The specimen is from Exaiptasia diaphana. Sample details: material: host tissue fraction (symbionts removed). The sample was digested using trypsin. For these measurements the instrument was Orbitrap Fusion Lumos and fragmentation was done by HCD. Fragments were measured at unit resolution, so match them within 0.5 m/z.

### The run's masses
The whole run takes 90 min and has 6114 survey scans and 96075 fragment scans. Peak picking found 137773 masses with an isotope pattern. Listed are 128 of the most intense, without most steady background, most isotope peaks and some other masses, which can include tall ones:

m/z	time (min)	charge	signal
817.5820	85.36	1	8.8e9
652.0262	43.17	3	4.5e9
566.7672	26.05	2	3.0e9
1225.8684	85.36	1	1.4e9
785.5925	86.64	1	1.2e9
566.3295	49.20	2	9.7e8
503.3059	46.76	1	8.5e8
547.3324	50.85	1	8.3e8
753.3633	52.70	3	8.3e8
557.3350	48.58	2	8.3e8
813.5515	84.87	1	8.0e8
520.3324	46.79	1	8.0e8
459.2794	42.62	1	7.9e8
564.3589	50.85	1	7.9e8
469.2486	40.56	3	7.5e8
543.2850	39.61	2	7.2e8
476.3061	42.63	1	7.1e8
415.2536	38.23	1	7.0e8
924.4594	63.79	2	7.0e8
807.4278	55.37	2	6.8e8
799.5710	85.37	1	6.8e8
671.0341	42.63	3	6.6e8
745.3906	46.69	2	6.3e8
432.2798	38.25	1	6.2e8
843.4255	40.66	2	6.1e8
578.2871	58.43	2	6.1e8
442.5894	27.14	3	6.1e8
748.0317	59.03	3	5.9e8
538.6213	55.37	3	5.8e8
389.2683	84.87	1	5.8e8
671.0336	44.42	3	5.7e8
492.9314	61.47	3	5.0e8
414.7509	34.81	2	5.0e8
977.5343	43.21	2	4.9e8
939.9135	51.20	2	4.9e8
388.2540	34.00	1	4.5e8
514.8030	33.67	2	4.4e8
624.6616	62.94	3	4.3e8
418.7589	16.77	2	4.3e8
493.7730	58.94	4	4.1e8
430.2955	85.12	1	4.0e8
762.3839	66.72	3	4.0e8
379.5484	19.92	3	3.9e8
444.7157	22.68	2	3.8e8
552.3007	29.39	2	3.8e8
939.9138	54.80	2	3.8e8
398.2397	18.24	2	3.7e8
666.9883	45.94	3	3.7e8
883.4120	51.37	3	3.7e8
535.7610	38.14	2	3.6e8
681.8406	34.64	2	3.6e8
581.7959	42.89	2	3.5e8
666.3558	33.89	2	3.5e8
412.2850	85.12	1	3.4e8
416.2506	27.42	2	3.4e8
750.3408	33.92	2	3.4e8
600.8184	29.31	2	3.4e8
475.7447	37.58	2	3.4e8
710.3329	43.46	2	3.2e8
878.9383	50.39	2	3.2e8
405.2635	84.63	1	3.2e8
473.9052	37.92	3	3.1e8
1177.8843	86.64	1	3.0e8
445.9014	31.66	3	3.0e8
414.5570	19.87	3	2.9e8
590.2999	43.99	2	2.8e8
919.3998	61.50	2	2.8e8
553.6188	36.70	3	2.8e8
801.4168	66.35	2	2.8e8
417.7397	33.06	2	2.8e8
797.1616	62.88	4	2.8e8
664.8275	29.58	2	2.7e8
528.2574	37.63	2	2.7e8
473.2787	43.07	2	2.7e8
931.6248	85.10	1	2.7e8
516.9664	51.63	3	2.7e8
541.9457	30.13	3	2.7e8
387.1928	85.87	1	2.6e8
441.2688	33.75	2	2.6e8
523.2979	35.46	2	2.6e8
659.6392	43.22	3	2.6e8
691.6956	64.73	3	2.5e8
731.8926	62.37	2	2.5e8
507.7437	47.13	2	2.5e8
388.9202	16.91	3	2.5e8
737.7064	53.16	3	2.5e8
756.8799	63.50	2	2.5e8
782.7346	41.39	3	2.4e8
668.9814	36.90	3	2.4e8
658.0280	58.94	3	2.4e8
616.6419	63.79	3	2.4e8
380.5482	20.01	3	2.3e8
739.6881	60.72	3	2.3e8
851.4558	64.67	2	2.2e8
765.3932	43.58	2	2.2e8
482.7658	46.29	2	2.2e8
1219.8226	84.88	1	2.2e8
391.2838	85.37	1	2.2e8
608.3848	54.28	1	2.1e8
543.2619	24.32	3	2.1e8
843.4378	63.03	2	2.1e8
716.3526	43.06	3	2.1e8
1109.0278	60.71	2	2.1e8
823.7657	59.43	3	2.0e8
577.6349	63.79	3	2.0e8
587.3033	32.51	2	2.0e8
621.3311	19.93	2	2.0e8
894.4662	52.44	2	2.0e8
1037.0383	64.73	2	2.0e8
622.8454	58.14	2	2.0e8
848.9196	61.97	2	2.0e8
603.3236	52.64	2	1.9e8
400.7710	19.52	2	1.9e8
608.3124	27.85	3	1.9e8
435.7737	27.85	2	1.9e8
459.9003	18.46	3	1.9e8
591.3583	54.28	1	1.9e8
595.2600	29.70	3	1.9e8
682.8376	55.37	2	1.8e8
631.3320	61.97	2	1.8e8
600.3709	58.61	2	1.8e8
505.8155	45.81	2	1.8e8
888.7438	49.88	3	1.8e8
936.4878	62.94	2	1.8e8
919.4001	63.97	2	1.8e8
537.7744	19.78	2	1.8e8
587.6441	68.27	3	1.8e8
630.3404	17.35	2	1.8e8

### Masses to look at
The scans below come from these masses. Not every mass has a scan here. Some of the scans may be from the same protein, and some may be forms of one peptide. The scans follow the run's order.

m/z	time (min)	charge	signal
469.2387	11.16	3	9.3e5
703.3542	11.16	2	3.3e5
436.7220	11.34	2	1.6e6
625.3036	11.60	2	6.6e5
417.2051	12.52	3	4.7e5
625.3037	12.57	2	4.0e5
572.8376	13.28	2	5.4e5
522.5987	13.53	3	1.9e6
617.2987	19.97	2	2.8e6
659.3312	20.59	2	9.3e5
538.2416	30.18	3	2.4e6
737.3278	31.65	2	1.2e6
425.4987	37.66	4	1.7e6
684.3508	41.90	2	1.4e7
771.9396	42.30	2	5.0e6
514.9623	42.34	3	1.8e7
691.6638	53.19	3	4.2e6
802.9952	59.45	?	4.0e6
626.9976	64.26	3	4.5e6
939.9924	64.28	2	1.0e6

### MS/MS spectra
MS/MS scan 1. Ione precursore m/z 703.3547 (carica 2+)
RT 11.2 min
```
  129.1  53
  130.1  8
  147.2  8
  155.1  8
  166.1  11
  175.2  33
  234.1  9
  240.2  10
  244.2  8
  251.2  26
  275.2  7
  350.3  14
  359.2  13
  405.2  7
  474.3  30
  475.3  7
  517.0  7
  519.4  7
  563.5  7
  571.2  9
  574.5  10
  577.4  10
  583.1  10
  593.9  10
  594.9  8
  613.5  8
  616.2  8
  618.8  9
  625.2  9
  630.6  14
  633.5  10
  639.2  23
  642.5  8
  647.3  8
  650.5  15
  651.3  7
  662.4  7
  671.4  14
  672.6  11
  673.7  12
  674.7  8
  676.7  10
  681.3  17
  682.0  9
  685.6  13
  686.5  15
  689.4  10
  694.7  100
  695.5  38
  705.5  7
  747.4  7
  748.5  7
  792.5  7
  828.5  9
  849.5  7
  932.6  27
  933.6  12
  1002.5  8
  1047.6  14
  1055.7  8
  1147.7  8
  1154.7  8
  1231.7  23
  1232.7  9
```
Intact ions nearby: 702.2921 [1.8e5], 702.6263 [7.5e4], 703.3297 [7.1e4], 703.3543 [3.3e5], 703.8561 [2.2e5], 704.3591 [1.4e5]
Fragment ions: a1 129.1, y1 175.2, b2 244.2, b3 359.2, b4 474.3, b4 13C 475.3, y6-18 671.4, y6 689.4, p-18^2+ 694.7, y8 932.6, y8 13C 933.6, b9 1002.5, y9 1047.6, b11 1231.7, b11 13C 1232.7
Possible identities: {"RSDDNEATLTKR": 0.99}

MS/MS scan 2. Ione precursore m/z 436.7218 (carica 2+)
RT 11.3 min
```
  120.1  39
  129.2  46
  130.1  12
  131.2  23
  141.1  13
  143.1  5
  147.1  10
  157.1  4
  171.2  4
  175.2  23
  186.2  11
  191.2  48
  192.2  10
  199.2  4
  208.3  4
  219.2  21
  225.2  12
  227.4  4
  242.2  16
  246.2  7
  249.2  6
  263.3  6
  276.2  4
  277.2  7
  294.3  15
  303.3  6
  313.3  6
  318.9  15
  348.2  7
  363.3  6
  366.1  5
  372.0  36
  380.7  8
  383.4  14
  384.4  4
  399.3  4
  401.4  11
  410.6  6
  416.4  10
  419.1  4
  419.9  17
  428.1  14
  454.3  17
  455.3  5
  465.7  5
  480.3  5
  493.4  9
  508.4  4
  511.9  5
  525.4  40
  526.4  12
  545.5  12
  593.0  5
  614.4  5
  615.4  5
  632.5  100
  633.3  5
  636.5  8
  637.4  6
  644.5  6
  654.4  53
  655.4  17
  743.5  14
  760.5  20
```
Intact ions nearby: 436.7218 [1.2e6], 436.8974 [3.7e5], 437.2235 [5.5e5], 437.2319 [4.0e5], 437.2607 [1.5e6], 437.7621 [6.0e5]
Fragment ions: immonium F 120.1, y1-18 157.1, y1 175.2, a2 191.2, b2 219.2, y2 246.2, y5^2+ 263.3, y6-18^2+ 318.9, b3 348.2, y3 383.4, y3 13C 384.4, y7^2+ or b4-18 401.4, p-18^2+ 428.1, y4 454.3, y4 13C 455.3, y5-17 508.4, y5 525.4, y5 13C 526.4, y6-18 636.5, y6 654.4, y6 13C 655.4
Possible identities: {"AFEAAHAR": 0.99}

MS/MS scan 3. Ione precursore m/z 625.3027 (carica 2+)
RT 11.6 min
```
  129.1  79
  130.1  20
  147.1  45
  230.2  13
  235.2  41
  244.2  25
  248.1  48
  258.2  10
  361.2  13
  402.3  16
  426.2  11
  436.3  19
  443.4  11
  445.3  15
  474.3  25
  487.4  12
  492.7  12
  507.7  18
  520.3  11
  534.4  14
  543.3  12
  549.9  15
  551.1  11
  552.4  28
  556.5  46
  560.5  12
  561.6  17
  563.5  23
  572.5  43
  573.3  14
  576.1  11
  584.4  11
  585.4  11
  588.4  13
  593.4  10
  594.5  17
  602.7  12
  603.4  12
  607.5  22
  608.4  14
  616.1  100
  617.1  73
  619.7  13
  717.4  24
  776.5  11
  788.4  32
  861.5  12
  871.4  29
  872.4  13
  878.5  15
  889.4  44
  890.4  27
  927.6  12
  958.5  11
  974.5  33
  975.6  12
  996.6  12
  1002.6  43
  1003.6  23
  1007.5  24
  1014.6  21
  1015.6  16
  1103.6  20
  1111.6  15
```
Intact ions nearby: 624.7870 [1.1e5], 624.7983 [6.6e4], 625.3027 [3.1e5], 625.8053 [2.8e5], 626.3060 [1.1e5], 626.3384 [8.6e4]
Against scan 1, this peptide measures about 156.10 Da lighter. The peaks in common include scan 1's b2, b4 and b9. Shifted by that mass: that scan's y8 to 776.5 (y7 here).
Fragment ions: a1 or y1-18 129.1, y1 147.1, y2-18 230.2, b2 244.2, y2 248.1, y3 361.2, y4-17 or b8^2+ 445.3, b4 474.3, b5 588.4, p-18^2+ 616.1, b6 717.4, y7 776.5, b7 788.4, a8 861.5, b8-18 871.4, b8 889.4, b8 13C 890.4, b9 1002.6, b9 13C 1003.6, b10 1103.6
Possible identities: {"RSDDNEATLTK": 0.95}

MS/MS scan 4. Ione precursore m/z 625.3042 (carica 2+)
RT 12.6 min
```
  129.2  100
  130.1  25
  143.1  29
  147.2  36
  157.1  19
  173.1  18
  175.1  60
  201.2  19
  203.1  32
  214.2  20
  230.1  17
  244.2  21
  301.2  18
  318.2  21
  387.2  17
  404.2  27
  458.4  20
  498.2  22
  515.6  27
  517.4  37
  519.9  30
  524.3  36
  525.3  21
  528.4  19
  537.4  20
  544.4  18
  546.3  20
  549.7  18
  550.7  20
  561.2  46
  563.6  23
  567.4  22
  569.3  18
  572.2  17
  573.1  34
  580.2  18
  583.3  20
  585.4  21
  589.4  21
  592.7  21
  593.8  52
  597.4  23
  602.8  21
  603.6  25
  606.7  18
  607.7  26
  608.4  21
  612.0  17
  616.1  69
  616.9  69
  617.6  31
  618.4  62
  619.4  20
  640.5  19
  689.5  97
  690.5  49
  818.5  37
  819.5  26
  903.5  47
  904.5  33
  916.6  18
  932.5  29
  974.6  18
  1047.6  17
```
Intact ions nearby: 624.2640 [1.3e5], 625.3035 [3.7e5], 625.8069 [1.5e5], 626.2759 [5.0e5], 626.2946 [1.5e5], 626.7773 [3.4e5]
Compared with scan 1, the neutral mass is about 156.10 Da lighter. Shared peaks include that scan's y6, y8 and y9. Shifted by that mass: scan 1's b3 to 203.1 (b2 here), b4 to 318.2 (b3 here).
Fragment ions: y1-18 157.1, y1 or a2 175.1, b2 203.1, b3 318.2, y3-17 387.2, y3 or a4 404.2, y4 517.4, y9^2+ 524.3, b5 561.2, p-18^2+ 616.1, y5 618.4, y5 13C 619.4, y6 689.5, y6 13C 690.5, y7 818.5, y8 932.5, y9 1047.6
Possible identities: {"SDDNEATLTKR": 0.99}

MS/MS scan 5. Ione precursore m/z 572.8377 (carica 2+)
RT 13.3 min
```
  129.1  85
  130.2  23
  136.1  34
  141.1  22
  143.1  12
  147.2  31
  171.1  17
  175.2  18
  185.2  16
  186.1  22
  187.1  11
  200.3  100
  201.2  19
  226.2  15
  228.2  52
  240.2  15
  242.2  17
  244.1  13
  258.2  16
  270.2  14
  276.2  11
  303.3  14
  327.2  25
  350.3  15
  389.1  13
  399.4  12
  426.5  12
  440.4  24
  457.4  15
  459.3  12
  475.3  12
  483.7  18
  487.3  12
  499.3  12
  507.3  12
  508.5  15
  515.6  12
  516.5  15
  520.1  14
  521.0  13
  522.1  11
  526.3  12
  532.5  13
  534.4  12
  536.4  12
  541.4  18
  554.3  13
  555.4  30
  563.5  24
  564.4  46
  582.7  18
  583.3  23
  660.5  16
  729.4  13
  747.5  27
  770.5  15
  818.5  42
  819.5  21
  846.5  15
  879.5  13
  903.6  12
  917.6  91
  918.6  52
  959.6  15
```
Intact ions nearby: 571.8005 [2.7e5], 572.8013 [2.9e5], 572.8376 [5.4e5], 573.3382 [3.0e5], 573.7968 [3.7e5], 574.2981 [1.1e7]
Fragment ions: b1 129.1, y1 147.2, a2 200.3, b2 228.2, y2-17 258.2, b3 327.2, a5 457.4, y10^2+ 459.3, y5-17 499.3, y5 516.5, y7 660.5, y8 747.5, y9 818.5, y9 13C 819.5, y10 917.6, y10 13C 918.6
Possible identities: {"[+57.0215]-AVVASGSALGKK": 0.65, "something else": 0.35}

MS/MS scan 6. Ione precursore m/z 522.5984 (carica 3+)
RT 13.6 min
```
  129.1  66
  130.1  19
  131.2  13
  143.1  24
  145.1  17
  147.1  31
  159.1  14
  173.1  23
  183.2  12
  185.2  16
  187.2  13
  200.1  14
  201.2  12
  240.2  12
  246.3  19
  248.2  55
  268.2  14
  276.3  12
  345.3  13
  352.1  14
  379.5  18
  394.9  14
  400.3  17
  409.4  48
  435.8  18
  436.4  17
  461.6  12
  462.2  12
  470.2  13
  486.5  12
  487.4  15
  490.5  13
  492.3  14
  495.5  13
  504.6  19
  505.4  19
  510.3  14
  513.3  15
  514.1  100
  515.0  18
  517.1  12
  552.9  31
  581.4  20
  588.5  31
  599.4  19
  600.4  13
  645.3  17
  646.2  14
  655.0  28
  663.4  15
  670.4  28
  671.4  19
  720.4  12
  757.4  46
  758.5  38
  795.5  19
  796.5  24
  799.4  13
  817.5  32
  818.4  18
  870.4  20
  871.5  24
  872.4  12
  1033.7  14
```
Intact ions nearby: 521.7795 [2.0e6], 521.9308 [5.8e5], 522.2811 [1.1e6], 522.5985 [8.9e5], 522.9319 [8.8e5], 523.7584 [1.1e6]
Fragment ions: y1-18 129.1, y1 147.1, b2 159.1, y2-18 200.1, b3-18 240.2, y8^2+ 409.4, y13^3+ 470.2, y11^2+ 581.4, y6-18 645.3, y12^2+ 655.0, y6 663.4, y7 720.4, y8 817.5, y8 13C 818.4, y10 1033.7
Possible identities: {"GTVFKTDPGSDDKAK": 0.99}

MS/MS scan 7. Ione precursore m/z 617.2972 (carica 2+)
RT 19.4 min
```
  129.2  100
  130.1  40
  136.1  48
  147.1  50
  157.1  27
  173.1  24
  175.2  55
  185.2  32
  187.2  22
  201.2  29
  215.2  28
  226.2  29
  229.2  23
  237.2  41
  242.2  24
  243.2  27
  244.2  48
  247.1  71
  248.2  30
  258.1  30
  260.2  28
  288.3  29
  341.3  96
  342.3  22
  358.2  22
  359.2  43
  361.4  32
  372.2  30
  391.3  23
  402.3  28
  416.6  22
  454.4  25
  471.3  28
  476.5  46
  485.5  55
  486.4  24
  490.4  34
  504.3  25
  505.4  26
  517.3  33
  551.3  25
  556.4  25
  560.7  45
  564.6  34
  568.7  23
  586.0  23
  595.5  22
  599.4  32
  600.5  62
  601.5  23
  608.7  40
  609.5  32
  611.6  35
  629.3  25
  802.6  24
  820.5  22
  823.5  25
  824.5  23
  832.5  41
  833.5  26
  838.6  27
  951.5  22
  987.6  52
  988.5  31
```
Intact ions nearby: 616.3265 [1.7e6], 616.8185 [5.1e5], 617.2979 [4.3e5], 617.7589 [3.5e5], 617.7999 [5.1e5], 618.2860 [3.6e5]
Fragment ions: y1-18 129.2, immonium Y 136.1, y1 147.1, y2-18 226.2, a2 237.2, y2 244.2, b2-18 247.1, y3 341.3, b3 402.3, y8^2+ 485.5, p-18^2+ 608.7, y7 832.5, y7 13C 833.5, y8-18 951.5
Possible identities: {"TYHTEFNPPK": 0.98}

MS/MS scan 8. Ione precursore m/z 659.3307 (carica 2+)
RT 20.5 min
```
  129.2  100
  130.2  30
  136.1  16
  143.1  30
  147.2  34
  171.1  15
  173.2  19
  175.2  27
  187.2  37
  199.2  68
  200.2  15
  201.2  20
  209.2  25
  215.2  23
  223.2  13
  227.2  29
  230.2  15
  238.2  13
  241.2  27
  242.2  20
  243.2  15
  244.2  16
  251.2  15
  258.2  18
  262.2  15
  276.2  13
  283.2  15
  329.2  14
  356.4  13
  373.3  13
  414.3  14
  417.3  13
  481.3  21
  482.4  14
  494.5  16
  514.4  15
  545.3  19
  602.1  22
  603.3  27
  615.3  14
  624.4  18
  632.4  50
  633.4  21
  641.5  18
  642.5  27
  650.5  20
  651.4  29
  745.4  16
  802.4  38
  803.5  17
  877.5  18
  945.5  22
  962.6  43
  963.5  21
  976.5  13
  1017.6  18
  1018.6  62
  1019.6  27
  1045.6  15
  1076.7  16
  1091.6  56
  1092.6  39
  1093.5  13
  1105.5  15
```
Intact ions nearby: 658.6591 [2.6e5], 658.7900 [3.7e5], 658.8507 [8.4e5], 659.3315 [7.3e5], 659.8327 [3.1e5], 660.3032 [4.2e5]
Fragment ions: y1 175.2, a2 199.2, b2-18 209.2, b2 227.2, b3 356.4, y6^2+ 373.3, y3 417.3, y4 545.3, y5 632.4, y5 13C 633.4, p-18^2+ 650.5, y6 745.4, y7 802.4, y7 13C 803.5, y8-17 945.5, y8 962.6, y8 13C 963.5, y9 1091.6, y9 13C 1092.6
Possible identities: {"IIEC[+57.0215]GISQQNR": 0.98}

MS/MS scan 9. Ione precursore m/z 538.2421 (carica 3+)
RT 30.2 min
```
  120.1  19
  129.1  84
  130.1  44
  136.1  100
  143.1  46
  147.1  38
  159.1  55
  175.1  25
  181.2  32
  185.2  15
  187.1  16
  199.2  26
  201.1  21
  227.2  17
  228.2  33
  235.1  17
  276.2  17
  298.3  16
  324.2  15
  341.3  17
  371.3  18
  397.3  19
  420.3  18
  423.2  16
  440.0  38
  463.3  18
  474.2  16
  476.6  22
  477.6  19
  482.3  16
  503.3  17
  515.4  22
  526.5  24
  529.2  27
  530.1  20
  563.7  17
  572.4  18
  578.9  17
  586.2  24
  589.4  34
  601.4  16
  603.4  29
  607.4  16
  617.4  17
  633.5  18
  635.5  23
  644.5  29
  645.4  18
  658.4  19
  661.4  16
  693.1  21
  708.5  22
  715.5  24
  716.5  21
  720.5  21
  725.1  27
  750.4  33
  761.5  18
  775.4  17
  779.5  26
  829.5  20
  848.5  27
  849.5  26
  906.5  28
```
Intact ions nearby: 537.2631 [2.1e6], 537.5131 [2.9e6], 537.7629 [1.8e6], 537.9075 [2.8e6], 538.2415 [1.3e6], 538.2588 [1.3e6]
Fragment ions: immonium Y 136.1, y1 175.1, b2 324.2, b3 423.2, b8^2+ 503.3, y9^2+ 515.4, b10^2+ 589.4, y5 607.4, y6 708.5, y12^2+ 725.1, y7 779.5
Possible identities: {"YC[+57.0215]VC[+57.0215]HLATGDM[+15.9949]LR picked at isotope +1": 0.99}

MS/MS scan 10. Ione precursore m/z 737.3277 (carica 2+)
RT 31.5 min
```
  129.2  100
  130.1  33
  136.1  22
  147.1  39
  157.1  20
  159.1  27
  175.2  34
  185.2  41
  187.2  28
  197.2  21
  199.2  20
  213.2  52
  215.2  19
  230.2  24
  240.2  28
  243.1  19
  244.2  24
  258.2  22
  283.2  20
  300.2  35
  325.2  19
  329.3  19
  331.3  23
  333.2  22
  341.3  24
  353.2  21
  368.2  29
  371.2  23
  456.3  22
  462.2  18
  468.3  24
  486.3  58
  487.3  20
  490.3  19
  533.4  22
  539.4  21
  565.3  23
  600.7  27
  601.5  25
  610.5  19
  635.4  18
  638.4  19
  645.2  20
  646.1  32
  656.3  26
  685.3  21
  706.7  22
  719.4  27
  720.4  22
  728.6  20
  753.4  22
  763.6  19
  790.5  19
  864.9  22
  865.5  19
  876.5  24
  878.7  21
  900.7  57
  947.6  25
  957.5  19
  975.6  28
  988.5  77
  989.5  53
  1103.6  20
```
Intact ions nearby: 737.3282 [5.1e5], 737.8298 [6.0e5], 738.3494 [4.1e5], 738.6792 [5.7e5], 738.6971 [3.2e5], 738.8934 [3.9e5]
Fragment ions: y1-18 129.2, y1 147.1, immonium W 159.1, a2 185.2, b2 213.2, b3 300.2, y2 333.2, b4-18 353.2, b4 371.2, y3 462.2, b5-18 468.3, b5 486.3, b5 13C 487.3, y4 533.4, b6-18 565.3, a7 656.3, y6 719.4, p-18^2+ 728.6, y7 790.5, y9 988.5, y9 13C 989.5, y10 1103.6
Possible identities: {"PDSADPTAADAEWK": 0.99}

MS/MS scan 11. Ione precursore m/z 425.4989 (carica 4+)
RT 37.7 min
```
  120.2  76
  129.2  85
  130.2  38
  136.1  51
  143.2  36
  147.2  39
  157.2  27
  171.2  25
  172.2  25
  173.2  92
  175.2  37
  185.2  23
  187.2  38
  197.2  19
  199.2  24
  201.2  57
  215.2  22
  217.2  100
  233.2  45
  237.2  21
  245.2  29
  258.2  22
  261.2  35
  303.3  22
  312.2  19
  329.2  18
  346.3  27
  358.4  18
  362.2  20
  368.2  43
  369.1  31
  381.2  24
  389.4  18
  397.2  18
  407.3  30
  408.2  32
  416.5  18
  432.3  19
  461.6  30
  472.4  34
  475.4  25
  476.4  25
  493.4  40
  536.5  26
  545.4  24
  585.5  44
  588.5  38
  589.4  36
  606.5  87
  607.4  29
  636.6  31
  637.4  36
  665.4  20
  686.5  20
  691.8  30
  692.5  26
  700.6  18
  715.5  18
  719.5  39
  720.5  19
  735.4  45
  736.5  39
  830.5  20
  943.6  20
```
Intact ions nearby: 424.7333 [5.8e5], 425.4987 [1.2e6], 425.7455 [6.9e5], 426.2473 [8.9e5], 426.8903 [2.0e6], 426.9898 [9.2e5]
Fragment ions: y1-18 157.2, a2 173.2, y1 175.2, b2 201.2, y2 303.3, y6^2+ or y9^3+ 358.4, y3 432.3, y8^2+ 472.4, y9^2+ 536.5, y4 545.4, y11^2+ 636.6, y12^2+ 700.6, y6 715.5, y7 830.5, y8 943.6
Possible identities: {"TVVQAEKLDGLLEKR": 0.99}

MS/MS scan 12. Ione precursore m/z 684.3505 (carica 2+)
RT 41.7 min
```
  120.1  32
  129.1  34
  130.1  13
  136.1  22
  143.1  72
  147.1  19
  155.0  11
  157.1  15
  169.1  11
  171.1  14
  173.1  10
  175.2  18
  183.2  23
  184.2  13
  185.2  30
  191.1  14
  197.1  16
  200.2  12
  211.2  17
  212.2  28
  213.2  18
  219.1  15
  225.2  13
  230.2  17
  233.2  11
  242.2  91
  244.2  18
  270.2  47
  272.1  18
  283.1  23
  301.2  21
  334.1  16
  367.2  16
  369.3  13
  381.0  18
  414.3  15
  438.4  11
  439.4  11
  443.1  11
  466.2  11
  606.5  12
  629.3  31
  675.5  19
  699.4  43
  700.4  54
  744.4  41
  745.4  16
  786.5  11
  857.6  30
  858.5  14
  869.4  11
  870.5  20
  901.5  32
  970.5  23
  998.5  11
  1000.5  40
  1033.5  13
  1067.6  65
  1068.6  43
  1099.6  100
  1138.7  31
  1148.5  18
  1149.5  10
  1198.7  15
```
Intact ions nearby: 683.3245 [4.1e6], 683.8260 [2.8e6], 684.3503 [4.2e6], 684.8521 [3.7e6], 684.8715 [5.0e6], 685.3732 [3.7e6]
Fragment ions: immonium Y 136.1, y1-18 157.1, y1 175.2, b2-18 212.2, b2 230.2, b3-18 283.1, b3 301.2, y3 466.2, b6-18 606.5, y4 629.3, p-18^2+ 675.5, y5 744.4, y5 13C 745.4, y6 857.6, y6 13C 858.5, y7 970.5, y8 1067.6, y8 13C 1068.6, y9 1138.7
Possible identities: {"QTAPLIDYYQR": 0.99}

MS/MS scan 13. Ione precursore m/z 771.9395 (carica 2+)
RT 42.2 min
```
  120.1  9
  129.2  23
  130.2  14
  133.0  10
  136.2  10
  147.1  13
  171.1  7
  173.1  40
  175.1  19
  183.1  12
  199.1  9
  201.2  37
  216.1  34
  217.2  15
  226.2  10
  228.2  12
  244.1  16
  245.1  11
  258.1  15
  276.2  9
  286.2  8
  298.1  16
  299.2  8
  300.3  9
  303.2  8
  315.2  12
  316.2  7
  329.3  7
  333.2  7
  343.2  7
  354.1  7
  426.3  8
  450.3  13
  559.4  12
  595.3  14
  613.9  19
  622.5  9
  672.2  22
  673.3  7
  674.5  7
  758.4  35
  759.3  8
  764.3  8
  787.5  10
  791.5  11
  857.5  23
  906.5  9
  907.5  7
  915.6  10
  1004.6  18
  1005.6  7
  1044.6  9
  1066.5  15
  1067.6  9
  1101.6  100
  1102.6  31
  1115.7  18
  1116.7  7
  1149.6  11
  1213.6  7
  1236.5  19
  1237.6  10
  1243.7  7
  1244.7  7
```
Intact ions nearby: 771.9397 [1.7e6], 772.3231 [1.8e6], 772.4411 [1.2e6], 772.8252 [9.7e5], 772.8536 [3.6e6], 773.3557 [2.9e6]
Compared with scan 11, this peptide measures about 156.10 Da lighter. Shared peaks include that scan's b2. Shifted by that mass: scan 11's y2 to 147.1 (y1 here), y3 to 276.2 (y2 here), y6 to 559.4 (y5 here), y7 to 674.5 (y6 here), y8 to 787.5 (y7 here).
Fragment ions: y1-18 129.2, y1 147.1, a2 173.1, b2-18 183.1, b2 201.2, y2-18 258.1, y2 276.2, b3 300.3, y5 559.4, y11^2+ 622.5, y12^2+ 672.2, y6 674.5, y7 787.5, y8 915.6, y9 1044.6, y10 1115.7, y10 13C 1116.7, y11 1243.7
Possible identities: {"TVVQAEKLDGLLEK": 0.99}

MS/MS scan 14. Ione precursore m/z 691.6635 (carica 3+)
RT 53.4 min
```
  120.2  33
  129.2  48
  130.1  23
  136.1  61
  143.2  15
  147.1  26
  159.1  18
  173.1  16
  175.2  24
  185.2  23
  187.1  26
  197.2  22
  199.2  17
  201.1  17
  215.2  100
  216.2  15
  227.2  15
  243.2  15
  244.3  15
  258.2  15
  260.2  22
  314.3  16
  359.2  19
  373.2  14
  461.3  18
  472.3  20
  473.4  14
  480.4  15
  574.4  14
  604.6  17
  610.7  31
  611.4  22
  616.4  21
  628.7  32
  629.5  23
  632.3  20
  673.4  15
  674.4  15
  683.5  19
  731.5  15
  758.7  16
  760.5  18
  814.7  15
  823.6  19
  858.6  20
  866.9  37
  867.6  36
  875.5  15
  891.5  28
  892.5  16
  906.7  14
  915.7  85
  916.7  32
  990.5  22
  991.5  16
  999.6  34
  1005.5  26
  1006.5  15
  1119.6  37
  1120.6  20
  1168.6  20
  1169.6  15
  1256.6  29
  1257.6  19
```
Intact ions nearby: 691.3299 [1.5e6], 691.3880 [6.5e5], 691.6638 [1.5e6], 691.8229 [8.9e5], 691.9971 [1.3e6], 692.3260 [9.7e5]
Fragment ions: immonium F 120.2, y1 175.2, a2 215.2, b2 243.2, y3 359.2, y4 472.3, y15^3+ 610.7, y10^2+ 628.7, y5 632.3, y6 760.5, y13^2+ 823.6, y14^2+ 866.9, y7 875.5, y15^2+ 915.7, y8 990.5, y8 13C 991.5, y9 1119.6, y9 13C 1120.6, y10 1256.6, y10 13C 1257.6
Possible identities: {"EIPSEFLHEDDQC[+57.0215]IAIR picked at isotope +1": 0.99}

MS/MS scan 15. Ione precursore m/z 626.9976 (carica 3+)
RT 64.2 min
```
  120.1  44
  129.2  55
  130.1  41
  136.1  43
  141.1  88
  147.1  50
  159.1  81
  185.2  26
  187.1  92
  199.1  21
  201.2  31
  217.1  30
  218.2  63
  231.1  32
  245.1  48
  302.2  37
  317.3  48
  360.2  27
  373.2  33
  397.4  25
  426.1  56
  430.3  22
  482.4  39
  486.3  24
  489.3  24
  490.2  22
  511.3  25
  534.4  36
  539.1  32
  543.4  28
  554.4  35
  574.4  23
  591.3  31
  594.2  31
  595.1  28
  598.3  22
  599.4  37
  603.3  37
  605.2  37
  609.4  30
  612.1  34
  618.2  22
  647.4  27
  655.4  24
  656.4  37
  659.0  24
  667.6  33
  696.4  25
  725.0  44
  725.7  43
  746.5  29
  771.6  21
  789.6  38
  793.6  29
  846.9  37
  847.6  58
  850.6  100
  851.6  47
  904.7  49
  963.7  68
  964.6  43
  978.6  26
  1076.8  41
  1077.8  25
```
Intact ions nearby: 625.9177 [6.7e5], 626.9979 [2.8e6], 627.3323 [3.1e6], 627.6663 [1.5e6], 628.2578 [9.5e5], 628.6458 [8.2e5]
Fragment ions: y1-18 129.2, y1 147.1, a2 159.1, b2 187.1, y2 218.2, b3 302.2, y3 317.3, y7^2+ 397.4, y8^2+ 426.1, y4 430.3, y9^2+ 482.4, y10^2+ 539.1, y5 543.4, y6 656.4, y12^2+ 667.6, y13^2+ 725.0, b13^2+ 725.7, y14^2+ 789.6, y7 793.6, y15^2+ 846.9, y8 850.6, y8 13C 851.6, y16^2+ 904.7, y9 963.7, y9 13C 964.6, y10 1076.8, y10 13C 1077.8
Possible identities: {"ADDEDEQLLGHLLIVAK": 0.99}

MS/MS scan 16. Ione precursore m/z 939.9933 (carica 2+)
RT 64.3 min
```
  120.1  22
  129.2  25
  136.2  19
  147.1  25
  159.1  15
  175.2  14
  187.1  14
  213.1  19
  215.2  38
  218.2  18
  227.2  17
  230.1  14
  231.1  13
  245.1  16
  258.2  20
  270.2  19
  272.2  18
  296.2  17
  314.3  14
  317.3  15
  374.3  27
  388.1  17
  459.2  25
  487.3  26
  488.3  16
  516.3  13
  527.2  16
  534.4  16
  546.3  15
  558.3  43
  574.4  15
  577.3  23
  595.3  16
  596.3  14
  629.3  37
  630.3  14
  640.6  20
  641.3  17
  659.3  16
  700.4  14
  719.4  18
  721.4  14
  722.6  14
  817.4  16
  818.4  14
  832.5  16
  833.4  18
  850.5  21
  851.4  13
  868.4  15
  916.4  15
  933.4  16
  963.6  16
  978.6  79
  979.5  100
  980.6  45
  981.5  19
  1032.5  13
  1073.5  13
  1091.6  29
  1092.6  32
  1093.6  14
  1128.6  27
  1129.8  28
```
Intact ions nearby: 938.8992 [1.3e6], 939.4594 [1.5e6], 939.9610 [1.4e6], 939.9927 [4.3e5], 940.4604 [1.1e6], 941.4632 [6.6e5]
The same neutral mass as scan 15, at another charge and at about the same time. Recurring here: that scan's b2, y1, y2, y3, y8 and y9.
Fragment ions: y1-18 129.2, y1 147.1, a2 159.1, b2 187.1, y2 218.2, y3 317.3, b5 546.3, y8 850.5, y8 13C 851.4, b8 916.4, y9 963.6
Possible identities: {"ADDEDEQLLGHLLIVAK": 0.90}

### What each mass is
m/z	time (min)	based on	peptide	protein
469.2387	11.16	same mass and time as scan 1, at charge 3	RSDDNEATLTKR	Adenylate kinase (A0A913Y9L5)
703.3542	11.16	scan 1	RSDDNEATLTKR	Adenylate kinase (A0A913Y9L5)
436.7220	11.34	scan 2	AFEAAHAR	Adenylate kinase (A0A913Y9L5)
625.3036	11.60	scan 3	RSDDNEATLTK	Adenylate kinase (A0A913Y9L5)
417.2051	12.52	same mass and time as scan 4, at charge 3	SDDNEATLTKR	Adenylate kinase (A0A913Y9L5)
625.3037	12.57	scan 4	SDDNEATLTKR	Adenylate kinase (A0A913Y9L5)
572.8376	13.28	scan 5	[+57.0215]-AVVASGSALGKK (uncertain)	Adenylate kinase (A0A913Y9L5), if the peptide is right
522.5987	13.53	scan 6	GTVFKTDPGSDDKAK	Adenylate kinase (A0A913Y9L5)
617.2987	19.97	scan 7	TYHTEFNPPK	Adenylate kinase (A0A913Y9L5)
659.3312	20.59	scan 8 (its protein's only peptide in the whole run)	IIEC[+57.0215]GISQQNR	L-serine ammonia-lyase (A0A913XR17) (rests on one peptide)
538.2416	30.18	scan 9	YC[+57.0215]VC[+57.0215]HLATGDM[+15.9949]LR picked at isotope +1	Adenylate kinase (A0A913Y9L5)
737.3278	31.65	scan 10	PDSADPTAADAEWK	Calponin-homology (CH) domain-containing protein (A0A913WYH0)
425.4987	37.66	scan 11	TVVQAEKLDGLLEKR	Adenylate kinase (A0A913Y9L5)
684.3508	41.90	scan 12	QTAPLIDYYQR	Adenylate kinase (A0A913Y9L5)
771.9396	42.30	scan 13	TVVQAEKLDGLLEK	Adenylate kinase (A0A913Y9L5)
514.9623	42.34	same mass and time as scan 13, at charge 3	TVVQAEKLDGLLEK	Adenylate kinase (A0A913Y9L5)
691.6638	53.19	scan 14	EIPSEFLHEDDQC[+57.0215]IAIR picked at isotope +1	HIT domain-containing protein (A0A913Y323)
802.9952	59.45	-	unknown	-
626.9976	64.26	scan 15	ADDEDEQLLGHLLIVAK	HIT domain-containing protein (A0A913Y323)
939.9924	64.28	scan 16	ADDEDEQLLGHLLIVAK	HIT domain-containing protein (A0A913Y323)

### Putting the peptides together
- Scans 1, 2, 3, 4, 6, 7, 9, 11, 12 and 13: 10 peptides of Adenylate kinase (A0A913Y9L5). These scans cover residues 9-23, 63-75, 128-142, 175-184, 199-210, 217-227 and 250-257 of its 262 residues. Scan 5 may belong here too.
- Scans 14, 15 and 16: 2 peptides of HIT domain-containing protein (A0A913Y323). These scans cover residues 15-31 and 55-71 of its 115 residues.